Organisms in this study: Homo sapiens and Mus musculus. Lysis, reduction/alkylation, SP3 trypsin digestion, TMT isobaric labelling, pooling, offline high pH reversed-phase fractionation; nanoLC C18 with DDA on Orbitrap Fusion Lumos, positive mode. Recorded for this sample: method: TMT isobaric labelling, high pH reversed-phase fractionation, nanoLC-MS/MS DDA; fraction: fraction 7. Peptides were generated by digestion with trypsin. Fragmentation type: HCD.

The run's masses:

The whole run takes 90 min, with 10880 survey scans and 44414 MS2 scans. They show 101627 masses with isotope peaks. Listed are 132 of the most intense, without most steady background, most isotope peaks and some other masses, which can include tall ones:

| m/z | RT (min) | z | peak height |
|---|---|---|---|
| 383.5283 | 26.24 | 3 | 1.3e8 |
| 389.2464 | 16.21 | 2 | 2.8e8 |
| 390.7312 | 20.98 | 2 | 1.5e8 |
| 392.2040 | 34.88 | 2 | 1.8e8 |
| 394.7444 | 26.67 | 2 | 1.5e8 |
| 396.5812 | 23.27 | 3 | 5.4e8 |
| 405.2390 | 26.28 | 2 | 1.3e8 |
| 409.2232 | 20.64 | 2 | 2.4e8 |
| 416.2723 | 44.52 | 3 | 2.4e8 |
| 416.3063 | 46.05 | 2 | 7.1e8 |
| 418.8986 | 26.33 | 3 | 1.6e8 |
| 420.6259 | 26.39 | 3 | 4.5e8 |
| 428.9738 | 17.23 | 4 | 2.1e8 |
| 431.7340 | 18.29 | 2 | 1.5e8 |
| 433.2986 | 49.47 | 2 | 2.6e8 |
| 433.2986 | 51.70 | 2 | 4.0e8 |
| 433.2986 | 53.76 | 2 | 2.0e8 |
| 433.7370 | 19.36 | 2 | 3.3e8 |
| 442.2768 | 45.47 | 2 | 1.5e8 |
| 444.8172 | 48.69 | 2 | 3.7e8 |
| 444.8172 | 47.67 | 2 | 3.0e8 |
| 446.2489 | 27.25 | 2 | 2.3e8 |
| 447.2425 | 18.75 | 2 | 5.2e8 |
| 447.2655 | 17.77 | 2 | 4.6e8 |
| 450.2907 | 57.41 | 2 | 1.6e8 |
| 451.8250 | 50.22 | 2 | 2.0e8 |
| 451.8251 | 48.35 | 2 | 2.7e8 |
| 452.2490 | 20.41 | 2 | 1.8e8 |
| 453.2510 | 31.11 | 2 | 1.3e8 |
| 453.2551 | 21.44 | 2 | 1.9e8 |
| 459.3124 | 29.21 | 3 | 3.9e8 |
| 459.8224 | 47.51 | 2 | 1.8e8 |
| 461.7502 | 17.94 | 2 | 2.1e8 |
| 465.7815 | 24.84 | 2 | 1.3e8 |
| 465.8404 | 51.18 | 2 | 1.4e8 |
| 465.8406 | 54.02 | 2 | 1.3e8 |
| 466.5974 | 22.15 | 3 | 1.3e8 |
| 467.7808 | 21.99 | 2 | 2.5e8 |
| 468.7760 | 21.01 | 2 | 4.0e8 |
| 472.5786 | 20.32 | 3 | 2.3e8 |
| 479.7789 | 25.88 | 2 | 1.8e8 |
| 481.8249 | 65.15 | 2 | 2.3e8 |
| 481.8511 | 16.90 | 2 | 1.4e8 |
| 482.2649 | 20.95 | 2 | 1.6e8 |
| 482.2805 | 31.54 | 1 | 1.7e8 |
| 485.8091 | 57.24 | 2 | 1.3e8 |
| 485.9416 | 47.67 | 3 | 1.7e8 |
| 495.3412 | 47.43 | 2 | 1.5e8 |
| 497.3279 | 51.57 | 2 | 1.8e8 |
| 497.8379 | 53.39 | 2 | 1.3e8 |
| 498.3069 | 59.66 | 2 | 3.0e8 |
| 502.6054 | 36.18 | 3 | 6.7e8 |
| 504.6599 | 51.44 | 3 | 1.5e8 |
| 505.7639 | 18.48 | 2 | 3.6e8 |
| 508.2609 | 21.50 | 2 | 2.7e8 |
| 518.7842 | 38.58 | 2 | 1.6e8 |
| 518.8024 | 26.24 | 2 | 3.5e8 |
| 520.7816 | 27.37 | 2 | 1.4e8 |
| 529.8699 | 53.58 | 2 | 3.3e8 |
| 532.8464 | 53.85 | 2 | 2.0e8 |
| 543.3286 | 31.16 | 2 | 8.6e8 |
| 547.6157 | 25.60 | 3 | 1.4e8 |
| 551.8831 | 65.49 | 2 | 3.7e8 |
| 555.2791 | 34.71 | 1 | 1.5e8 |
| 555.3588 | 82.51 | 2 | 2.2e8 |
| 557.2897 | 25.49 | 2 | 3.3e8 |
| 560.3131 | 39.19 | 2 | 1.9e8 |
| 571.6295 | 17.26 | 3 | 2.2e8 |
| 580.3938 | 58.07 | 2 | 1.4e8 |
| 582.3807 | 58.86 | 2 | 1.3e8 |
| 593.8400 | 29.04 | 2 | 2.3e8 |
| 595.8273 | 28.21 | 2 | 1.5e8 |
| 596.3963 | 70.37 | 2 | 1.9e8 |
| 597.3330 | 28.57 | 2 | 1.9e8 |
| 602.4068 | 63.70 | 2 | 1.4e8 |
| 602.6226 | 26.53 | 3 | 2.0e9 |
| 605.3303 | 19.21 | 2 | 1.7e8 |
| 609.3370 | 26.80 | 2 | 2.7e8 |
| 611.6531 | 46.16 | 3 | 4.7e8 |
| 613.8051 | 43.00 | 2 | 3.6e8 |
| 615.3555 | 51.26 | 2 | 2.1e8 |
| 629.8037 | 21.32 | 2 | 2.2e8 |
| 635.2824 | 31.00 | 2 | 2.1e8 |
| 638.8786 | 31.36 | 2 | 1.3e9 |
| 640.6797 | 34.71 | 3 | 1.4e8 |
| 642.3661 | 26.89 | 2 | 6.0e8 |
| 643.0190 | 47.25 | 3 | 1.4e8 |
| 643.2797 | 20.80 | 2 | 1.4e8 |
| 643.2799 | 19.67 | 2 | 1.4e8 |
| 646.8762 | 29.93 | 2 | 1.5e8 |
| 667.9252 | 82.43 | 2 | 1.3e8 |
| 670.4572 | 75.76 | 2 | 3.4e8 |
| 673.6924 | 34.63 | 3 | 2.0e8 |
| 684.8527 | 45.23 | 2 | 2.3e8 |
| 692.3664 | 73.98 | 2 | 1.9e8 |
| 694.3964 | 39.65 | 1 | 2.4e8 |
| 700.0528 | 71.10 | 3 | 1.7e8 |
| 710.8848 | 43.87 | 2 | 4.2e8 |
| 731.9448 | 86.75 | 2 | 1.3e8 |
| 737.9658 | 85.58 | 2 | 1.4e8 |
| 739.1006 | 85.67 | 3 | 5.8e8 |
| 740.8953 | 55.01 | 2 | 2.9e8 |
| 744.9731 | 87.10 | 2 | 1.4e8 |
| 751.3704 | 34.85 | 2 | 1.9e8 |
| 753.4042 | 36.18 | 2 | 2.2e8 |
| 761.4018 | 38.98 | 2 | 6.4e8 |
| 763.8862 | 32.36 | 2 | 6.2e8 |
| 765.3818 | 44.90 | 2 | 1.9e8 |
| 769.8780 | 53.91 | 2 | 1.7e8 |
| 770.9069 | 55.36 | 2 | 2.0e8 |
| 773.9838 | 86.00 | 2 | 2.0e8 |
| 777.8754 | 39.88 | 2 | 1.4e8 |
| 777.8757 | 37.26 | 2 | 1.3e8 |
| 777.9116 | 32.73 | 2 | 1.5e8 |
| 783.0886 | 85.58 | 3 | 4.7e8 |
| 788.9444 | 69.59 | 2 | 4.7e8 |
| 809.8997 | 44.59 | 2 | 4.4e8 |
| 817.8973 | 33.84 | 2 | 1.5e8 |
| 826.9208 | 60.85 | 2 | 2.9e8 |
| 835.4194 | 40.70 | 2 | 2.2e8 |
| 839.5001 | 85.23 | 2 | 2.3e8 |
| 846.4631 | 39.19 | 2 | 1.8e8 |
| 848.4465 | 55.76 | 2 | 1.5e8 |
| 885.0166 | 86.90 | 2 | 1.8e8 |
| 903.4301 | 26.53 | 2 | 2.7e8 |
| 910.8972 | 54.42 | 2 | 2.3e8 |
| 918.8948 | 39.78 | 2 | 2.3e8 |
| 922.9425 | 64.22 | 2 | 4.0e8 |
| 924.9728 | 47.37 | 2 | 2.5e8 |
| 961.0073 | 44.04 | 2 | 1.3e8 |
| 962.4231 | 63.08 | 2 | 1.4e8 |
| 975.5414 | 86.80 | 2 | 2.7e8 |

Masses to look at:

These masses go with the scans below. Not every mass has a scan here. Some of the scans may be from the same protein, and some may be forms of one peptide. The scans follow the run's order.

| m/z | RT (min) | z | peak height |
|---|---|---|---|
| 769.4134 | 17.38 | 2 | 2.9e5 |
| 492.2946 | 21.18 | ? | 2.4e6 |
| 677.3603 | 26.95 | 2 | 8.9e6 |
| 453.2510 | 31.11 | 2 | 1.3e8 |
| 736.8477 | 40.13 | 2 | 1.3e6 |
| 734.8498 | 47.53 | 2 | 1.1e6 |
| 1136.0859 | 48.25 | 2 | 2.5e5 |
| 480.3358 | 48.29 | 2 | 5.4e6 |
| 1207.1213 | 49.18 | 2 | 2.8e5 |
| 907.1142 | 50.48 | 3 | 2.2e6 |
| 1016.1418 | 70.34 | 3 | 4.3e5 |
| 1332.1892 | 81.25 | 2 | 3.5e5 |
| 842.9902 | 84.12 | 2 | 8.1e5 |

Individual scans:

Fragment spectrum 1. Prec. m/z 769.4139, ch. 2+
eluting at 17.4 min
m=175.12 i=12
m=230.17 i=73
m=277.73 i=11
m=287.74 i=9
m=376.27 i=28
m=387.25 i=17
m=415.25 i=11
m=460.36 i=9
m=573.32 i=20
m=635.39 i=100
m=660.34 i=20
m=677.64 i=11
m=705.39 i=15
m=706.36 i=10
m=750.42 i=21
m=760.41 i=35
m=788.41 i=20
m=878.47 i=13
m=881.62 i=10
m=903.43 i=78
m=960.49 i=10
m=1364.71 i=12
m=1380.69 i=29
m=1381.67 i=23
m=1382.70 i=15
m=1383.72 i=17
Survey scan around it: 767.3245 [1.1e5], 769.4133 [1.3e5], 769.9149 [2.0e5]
Peaks accounted for:
376.27: y1 +K[+229.1629]
635.39: y4 +GTT
750.42: y5 +D
878.47: y6 +Q
415.25: b3 +[+229.1629]-GGA
573.32: b5 +GT
660.34: b6 +S
788.41: b7 +Q
903.43: b8 +D
387.25: a3
760.41: precursor-H2O++
230.17: whole tag
Leading candidate: [+229.1629]-GGAGTSQDGTTK[+229.1629] [0.99]
Protein: Nuclear RNA export factor 1 (Nxf1, Q99JX7)

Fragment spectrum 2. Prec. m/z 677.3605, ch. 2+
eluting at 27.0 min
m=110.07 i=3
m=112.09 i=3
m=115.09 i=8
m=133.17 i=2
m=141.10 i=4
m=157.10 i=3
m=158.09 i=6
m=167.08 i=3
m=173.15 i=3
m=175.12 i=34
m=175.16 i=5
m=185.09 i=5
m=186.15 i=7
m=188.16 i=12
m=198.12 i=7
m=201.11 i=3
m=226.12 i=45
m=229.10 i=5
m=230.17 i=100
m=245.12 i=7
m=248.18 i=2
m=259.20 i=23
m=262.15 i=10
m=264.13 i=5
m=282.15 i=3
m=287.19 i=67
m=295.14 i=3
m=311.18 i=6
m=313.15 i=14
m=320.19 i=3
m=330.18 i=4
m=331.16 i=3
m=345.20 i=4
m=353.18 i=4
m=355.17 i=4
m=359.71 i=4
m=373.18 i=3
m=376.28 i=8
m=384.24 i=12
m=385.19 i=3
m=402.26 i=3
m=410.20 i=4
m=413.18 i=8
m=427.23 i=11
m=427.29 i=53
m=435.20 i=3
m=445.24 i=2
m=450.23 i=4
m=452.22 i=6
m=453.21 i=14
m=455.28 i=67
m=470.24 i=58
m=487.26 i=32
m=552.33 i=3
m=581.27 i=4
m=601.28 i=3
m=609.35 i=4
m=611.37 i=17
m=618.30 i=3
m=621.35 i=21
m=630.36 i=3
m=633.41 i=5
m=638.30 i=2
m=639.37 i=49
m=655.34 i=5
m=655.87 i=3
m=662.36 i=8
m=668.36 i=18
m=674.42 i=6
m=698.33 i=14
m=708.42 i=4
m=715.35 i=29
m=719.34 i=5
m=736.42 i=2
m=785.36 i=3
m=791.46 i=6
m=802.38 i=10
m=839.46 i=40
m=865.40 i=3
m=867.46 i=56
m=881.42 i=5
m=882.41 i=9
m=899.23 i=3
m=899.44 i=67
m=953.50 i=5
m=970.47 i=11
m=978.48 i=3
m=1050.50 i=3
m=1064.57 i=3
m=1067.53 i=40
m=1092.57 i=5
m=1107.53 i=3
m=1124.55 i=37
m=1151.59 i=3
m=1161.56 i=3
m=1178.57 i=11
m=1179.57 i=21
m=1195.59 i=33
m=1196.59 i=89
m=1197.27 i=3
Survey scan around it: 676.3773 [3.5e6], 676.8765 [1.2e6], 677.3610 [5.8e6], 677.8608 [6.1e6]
Peaks accounted for:
175.12: y1 +R
262.15: y2 +S
487.26: y4 +PQ
618.30: y5 +M
715.35: y6 +P
802.38: y7 +S
899.44: y8 +P
450.23: y8++
970.47: y9 +A
1067.53: y10 +P
287.19: b1 +[+229.1629]-G
384.24: b2 +P
455.28: b3 +A
552.33: b4 +P
639.37: b5 +S
736.42: b6 +P
867.46: b7 +M
1092.57: b9 +PQ
158.09: y1-NH3
245.12: y2-NH3
373.18: y3-NH3
470.24: y4-NH3
601.28: y5-NH3
698.33: y6-NH3
785.36: y7-NH3
881.42: y8-H2O
882.41: y8-NH3
1050.50: y10-NH3
621.35: b5-H2O
259.20: a1
427.29: a3
611.37: a5
708.42: a6
839.46: a7
1064.57: a9
668.36: precursor-H2O++
157.10: internal PS-CO
167.08: internal PS-H2O
185.09: internal PS
198.12: internal PQ-CO
201.11: internal PM-CO
226.12: internal PQ
229.10: internal PM
264.13: internal PSP-H2O
282.15: internal PSP
295.14: internal PQS-H2O
313.15: internal PQS
353.18: internal PAPS
413.18: internal PSPM
581.27: internal PAPSPM
112.09: R-NH3 immonium
230.17: whole tag
Leading candidate: [+229.1629]-GPAPSPMPQSR [0.99]
Protein: Spectrin beta chain (Sptbn2, Q68FG2)

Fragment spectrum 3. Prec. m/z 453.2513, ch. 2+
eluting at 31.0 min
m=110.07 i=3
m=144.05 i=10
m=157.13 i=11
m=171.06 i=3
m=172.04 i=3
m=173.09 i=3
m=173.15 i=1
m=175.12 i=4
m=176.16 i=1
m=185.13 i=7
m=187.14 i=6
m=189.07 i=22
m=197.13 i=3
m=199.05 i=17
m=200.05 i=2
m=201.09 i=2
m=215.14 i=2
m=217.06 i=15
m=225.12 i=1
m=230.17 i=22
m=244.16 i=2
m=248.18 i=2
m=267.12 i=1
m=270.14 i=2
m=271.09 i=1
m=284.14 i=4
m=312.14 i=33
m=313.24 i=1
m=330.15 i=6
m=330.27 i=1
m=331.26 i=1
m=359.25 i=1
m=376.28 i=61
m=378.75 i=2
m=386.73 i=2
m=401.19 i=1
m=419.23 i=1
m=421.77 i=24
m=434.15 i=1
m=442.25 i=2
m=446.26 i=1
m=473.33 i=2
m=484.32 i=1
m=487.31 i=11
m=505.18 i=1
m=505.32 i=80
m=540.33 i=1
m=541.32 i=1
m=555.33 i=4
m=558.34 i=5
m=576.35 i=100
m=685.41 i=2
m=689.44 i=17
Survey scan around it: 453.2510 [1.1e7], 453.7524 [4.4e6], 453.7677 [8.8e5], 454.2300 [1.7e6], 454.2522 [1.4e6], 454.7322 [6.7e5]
Peaks accounted for: -
Leading candidate: unidentified

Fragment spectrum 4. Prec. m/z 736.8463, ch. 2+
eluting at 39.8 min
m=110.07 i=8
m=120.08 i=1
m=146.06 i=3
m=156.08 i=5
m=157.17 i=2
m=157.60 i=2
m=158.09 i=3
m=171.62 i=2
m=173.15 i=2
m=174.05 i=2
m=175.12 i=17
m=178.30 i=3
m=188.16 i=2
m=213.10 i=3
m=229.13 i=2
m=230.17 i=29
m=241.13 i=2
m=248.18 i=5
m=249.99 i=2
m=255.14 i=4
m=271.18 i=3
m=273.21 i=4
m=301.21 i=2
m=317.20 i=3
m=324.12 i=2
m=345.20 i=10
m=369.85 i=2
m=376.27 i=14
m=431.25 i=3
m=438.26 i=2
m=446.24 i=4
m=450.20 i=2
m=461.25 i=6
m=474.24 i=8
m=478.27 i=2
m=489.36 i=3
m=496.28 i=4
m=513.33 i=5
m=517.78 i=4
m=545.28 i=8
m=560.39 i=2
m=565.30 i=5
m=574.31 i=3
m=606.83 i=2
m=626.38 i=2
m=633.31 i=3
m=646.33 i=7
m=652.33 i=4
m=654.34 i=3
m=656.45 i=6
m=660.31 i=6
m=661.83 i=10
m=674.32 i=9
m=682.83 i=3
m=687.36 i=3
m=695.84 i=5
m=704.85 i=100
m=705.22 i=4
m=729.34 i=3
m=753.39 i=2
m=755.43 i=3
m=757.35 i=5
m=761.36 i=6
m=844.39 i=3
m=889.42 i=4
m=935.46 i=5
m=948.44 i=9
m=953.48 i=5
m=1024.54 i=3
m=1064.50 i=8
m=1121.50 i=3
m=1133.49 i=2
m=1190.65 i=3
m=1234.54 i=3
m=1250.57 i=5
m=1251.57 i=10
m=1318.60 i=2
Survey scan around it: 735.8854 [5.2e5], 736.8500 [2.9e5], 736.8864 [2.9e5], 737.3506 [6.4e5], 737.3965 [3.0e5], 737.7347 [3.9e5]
Peaks accounted for:
175.12: y1 +R
478.27: y3 +W[+3.9949]L
565.30: y4 +S
652.33: y5 +S
345.20: b1 +[+229.1629]-D
474.24: b2 +E
545.28: b3 +A
674.32: b4 +E
158.09: y1-NH3
271.18: y2-NH3
461.25: y3-NH3
935.46: y8-CH4SO
1064.50: y9-CH4SO
757.35: b5-CH4SO
1121.50: b8-CH4SO
317.20: a1
446.24: a2
646.33: a4
704.85: precursor-CH4SO++
230.17: whole tag
Leading candidate: [+229.1629]-DEAEM[+15.9949]SSW[+3.9949]LR [0.90]
Protein: Spectrin beta chain (Sptbn2, Q68FG2)

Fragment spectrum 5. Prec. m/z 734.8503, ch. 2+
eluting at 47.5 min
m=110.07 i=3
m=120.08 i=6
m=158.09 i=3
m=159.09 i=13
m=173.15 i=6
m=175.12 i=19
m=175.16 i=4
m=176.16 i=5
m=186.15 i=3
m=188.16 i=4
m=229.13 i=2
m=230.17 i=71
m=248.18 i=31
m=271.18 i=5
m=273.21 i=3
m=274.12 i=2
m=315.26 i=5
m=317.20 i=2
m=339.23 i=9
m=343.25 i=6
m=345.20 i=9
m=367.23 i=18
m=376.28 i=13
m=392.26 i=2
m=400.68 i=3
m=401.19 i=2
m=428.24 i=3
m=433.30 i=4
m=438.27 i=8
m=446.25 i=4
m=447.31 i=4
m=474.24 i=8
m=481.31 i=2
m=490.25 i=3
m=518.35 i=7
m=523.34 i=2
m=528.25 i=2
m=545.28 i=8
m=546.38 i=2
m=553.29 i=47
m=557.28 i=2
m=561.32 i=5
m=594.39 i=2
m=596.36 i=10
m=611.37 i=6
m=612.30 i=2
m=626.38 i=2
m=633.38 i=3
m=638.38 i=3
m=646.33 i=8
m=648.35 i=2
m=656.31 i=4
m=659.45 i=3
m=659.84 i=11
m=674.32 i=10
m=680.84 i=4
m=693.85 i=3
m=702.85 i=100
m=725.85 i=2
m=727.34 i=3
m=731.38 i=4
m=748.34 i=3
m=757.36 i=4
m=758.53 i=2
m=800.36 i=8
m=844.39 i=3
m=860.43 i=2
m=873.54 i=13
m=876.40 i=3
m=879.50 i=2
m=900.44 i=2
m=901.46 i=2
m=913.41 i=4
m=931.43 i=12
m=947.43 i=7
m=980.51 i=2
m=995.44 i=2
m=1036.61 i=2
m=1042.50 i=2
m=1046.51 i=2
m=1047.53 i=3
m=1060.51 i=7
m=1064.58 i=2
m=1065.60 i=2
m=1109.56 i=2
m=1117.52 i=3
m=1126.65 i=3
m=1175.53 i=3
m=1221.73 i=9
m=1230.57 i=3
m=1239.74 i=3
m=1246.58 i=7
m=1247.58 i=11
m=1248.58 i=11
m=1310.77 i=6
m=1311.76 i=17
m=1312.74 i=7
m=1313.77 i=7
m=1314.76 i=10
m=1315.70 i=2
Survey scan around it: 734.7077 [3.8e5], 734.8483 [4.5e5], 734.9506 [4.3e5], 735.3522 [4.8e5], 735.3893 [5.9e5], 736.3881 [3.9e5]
Compared with scan 4, the neutral mass is about 3.99 Da lighter. The peaks in common include scan 4's b1, b2, b3, b4 and y1. Shifted by that mass: scan 4's y4 to 561.32, y5 to 648.35.
Peaks accounted for:
175.12: y1 +R
561.32: y4 +SWL
648.35: y5 +S
345.20: b1 +[+229.1629]-D
474.24: b2 +E
545.28: b3 +A
674.32: b4 +E
158.09: y1-NH3
271.18: y2-NH3
731.38: y6-CH4SO
860.43: y7-CH4SO
1060.51: y9-CH4SO
656.31: b4-H2O
757.36: b5-CH4SO
844.39: b6-CH4SO
317.20: a1
446.25: a2
646.33: a4
702.85: precursor-CH4SO++
725.85: precursor-H2O++
159.09: W immonium
230.17: whole tag
Leading candidate: [+229.1629]-DEAEM[+15.9949]SSWLR [0.90]
Protein: Spectrin beta chain (Sptbn2, Q68FG2)

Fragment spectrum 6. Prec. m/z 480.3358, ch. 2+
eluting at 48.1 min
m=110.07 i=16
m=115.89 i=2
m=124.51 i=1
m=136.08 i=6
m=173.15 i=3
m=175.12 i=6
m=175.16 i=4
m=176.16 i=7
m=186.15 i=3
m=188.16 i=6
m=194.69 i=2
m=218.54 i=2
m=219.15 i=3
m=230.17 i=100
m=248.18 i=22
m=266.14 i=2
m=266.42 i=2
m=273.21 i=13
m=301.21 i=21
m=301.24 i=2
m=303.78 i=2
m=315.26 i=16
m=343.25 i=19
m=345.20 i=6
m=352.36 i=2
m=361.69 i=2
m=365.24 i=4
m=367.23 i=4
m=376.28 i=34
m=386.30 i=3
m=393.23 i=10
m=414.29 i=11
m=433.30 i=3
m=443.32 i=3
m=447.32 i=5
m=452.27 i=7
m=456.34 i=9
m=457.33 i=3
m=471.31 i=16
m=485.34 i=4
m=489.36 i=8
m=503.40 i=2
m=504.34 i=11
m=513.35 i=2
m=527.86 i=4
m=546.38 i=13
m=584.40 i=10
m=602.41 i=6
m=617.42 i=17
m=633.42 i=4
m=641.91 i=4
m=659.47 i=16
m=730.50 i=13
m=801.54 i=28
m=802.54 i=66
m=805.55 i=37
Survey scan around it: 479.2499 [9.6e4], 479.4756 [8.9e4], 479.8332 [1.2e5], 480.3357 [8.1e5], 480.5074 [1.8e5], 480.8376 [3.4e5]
Peaks accounted for: -
Leading candidate: none found

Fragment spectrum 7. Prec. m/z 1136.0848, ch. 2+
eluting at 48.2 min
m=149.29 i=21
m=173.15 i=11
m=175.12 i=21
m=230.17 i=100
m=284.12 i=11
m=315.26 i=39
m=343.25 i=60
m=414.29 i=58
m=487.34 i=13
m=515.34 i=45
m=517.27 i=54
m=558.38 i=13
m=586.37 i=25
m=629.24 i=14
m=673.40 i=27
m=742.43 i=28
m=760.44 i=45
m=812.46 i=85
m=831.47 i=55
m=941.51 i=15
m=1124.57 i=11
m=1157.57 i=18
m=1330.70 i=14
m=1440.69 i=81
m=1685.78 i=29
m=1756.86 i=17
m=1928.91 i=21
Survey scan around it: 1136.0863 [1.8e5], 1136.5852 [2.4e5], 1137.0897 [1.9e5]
Peaks accounted for:
175.12: y1 +R
517.27: y5
812.46: y8 +PVV
941.51: y9 +E
1157.57: y11 +SE
1440.69: y14 +PGE
1685.78: y17 +SSA
1928.91: y20 +ATA
343.25: b1 +[+229.1629]-I
414.29: b2 +A
515.34: b3 +T
586.37: b4 +A
673.40: b5 +S
760.44: b6 +S
831.47: b7 +A
742.43: b6-H2O
315.26: a1
487.34: a3
558.38: a4
284.12: internal PGE
629.24: internal PGESEE
230.17: whole tag
Leading candidate: [+229.1629]-IATASSAPGESEEPVVPSASR [0.99]
Protein: Spectrin beta chain (Sptbn2, Q68FG2)

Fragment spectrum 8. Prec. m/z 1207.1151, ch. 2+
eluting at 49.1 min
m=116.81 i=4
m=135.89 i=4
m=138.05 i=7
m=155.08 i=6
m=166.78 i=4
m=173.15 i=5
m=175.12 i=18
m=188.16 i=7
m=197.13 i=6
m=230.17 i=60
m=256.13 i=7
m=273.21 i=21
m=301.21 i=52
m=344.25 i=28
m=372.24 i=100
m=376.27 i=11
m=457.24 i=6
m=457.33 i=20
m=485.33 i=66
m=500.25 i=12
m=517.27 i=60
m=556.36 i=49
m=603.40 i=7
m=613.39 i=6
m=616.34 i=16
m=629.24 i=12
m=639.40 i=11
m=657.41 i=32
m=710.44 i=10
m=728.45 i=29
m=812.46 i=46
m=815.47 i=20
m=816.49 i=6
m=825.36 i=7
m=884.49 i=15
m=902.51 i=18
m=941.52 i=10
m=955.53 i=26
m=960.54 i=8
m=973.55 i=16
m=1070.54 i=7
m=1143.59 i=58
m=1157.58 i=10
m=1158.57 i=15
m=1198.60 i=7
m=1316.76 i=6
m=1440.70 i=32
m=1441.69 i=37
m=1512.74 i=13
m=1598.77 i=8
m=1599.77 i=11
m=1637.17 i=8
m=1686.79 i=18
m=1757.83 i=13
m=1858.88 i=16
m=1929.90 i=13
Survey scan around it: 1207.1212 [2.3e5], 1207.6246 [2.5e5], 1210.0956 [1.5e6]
Against scan 7, the neutral mass is about 142.06 Da heavier. Recurring here: that scan's y1, y5, y8, y9, y11 and y14. Moved by the same mass: that scan's b2 to 556.36 (b4 here), b3 to 657.41 (b5 here), b4 to 728.45 (b6 here), b5 to 815.47 (b7 here), b6 to 902.51 (b8 here).
Peaks accounted for:
175.12: y1 +R
517.27: y5
616.34: y6 +V
812.46: y8 +PV
941.52: y9 +E
1070.54: y10 +E
1157.58: y11 +S
1440.70: y14 +PGE
1598.77: y16 +SA
301.21: b1 +[+229.1629]-A
372.24: b2 +A
485.33: b3 +I
556.36: b4 +A
657.41: b5 +T
728.45: b6 +A
815.47: b7 +S
902.51: b8 +S
973.55: b9 +A
500.25: y5-NH3
639.40: b5-H2O
710.44: b6-H2O
884.49: b8-H2O
955.53: b9-H2O
273.21: a1
344.25: a2
457.33: a3
1198.60: precursor-NH3++
155.08: internal PG
197.13: internal PV
256.13: internal SAP
629.24: internal PGESEE
230.17: whole tag
1441.69: y14 M+1
1599.77: y16 M+1
Leading candidate: [+229.1629]-AAIATASSAPGESEEPVVPSASR [0.90]
Protein: Spectrin beta chain (Sptbn2, Q68FG2)

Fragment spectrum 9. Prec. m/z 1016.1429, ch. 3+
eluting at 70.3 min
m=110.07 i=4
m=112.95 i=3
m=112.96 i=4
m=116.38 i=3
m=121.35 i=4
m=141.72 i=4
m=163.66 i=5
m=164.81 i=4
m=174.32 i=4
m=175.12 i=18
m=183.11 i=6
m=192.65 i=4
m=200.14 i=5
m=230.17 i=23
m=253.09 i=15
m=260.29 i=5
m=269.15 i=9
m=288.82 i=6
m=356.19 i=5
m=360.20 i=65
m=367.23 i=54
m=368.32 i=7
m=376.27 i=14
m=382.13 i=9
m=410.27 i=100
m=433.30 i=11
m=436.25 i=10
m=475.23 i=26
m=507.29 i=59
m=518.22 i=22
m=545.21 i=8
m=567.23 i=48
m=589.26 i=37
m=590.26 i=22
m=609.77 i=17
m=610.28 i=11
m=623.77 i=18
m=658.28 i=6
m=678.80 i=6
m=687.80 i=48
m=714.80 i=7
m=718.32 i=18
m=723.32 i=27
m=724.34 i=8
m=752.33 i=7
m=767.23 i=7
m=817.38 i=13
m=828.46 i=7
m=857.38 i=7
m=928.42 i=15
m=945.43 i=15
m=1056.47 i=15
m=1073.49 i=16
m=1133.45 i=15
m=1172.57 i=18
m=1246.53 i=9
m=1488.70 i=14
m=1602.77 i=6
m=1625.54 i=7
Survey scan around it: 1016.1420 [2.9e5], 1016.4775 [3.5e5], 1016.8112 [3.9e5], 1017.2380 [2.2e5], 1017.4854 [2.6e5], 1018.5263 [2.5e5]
Peaks accounted for:
175.12: y1 +R
360.20: y3 +GQ
475.23: y4 +D
590.26: y5 +D
718.32: y6 +Q
817.38: y7 +V
945.43: y8 +Q
1073.49: y9 +Q
1172.57: y10 +V
1488.70: y13 +STQ
367.23: b1 +[+229.1629]-H
518.22: b2 +C[+47.9847]
589.26: b3 +A
752.33: b4 +Y
1133.45: b7 +EHD
567.23: b7++
1246.53: b8 +I
623.77: b8++
687.80: b9++ +Q
723.32: b10++ +A
928.42: y8-NH3
1056.47: y9-NH3
678.80: b9-H2O++
714.80: b10-NH3++
253.09: internal HD
110.07: H immonium
230.17: whole tag
Leading candidate: [+229.1629]-HC[+47.9847]AYEHDIQALSTQVQQVQDDGQR [0.90]
Protein: Spectrin beta chain (Sptbn2, Q68FG2)

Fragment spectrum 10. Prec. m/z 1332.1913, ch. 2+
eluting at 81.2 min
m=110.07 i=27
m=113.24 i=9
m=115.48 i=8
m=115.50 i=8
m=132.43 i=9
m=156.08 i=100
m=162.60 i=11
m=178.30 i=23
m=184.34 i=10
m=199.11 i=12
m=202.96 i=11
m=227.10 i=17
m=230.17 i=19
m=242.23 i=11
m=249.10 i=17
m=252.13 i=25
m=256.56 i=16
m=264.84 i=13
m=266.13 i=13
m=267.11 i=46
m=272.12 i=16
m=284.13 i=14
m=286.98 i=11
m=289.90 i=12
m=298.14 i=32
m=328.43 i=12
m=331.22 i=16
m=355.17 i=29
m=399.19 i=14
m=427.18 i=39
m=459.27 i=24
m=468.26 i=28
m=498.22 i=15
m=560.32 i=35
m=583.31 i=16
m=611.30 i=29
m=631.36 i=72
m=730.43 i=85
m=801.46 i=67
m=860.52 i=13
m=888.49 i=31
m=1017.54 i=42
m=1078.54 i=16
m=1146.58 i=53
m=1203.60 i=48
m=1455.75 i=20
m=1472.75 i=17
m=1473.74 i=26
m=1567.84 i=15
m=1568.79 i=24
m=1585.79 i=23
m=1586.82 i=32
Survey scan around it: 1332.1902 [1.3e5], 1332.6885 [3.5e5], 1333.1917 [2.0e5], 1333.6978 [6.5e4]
Peaks accounted for:
156.08: y1 +H
284.13: y2 +Q
355.17: y3 +A
468.26: y4 +L
1078.54: y10
331.22: b1 +[+229.1629]-T
459.27: b2 +Q
560.32: b3 +T
631.36: b4 +A
730.43: b5 +V
801.46: b6 +A
888.49: b7 +S
1017.54: b8 +E
1146.58: b9 +E
1203.60: b10 +G
1472.75: b13 +PAT
266.13: y2-H2O
267.11: y2-NH3
1568.79: b14-NH3
199.11: internal PE-CO
227.10: internal PE
272.12: internal AEA
298.14: internal PEA
427.18: internal PEAE
611.30: internal PEAEAL
110.07: H immonium
230.17: whole tag
1473.74: b13 M+1
Leading candidate: [+229.1629]-TQTAVASEEGPATLPEAEALLAQH [0.99]
Protein: Spectrin beta chain (Sptbn2, Q68FG2)

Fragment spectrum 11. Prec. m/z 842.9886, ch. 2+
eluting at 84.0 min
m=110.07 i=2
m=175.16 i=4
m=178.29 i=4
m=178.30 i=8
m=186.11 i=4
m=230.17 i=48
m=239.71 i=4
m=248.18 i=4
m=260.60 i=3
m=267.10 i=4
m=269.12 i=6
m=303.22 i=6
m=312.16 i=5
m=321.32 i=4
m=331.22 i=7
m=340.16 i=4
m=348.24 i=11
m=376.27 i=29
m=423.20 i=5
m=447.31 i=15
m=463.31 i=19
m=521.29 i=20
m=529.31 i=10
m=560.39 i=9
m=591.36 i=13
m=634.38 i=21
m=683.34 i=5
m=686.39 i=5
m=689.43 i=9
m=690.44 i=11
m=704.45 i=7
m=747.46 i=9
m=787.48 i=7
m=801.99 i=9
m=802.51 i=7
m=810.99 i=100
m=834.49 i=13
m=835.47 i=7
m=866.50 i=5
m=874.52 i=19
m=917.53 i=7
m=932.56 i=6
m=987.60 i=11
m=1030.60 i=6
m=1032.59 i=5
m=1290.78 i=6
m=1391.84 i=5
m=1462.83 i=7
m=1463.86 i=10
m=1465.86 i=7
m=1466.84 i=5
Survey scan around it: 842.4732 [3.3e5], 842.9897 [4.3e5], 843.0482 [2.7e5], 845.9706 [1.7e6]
Peaks accounted for:
376.27: y1 +K[+229.1629]
463.31: y2 +S
591.36: y3 +Q
704.45: y4 +I
331.22: b1 +[+229.1629]-T
521.29: b2 +W[+3.9949]
634.38: b3 +L
747.46: b4 +L
834.49: b5 +S
787.48: y5-CH4SO
874.52: y6-CH4SO
987.60: y7-CH4SO
303.22: a1
810.99: precursor-CH4SO++
230.17: whole tag
Leading candidate: [+229.1629]-TW[+3.9949]LLSM[+15.9949]IQSK[+229.1629] [0.90]
Protein: Nuclear RNA export factor 1 (Nxf1, Q99JX7)

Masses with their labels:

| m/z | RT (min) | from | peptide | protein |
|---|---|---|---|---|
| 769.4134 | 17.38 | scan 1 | [+229.1629]-GGAGTSQDGTTK[+229.1629] | Nxf1 |
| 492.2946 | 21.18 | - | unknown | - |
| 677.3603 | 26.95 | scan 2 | [+229.1629]-GPAPSPMPQSR | Sptbn2 |
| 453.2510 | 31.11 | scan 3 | unknown | - |
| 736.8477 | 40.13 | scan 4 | [+229.1629]-DEAEM[+15.9949]SSW[+3.9949]LR | Sptbn2 |
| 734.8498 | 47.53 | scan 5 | [+229.1629]-DEAEM[+15.9949]SSWLR | Sptbn2 |
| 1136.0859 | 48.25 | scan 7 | [+229.1629]-IATASSAPGESEEPVVPSASR | Sptbn2 |
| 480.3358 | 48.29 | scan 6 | unknown | - |
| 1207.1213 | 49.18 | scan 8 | [+229.1629]-AAIATASSAPGESEEPVVPSASR | Sptbn2 |
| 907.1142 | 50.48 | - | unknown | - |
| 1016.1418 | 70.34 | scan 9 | [+229.1629]-HC[+47.9847]AYEHDIQALSTQVQQVQDDGQR | Sptbn2 |
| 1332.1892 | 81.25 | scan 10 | [+229.1629]-TQTAVASEEGPATLPEAEALLAQH | Sptbn2 |
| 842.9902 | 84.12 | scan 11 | [+229.1629]-TW[+3.9949]LLSM[+15.9949]IQSK[+229.1629] | Nxf1 |

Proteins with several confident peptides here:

- Scans 1 and 11: 2 peptides of Nuclear RNA export factor 1 (Nxf1, Q99JX7). These scans cover residues 105-116 and 132-141 of its 618 residues.
- Scans 2, 4, 5, 7, 8, 9 and 10: 6 peptides of Spectrin beta chain (Sptbn2, Q68FG2). These scans cover residues 1084-1107, 1842-1865, 2188-2198, 2312-2321 and 2325-2347 of its 2388 residues.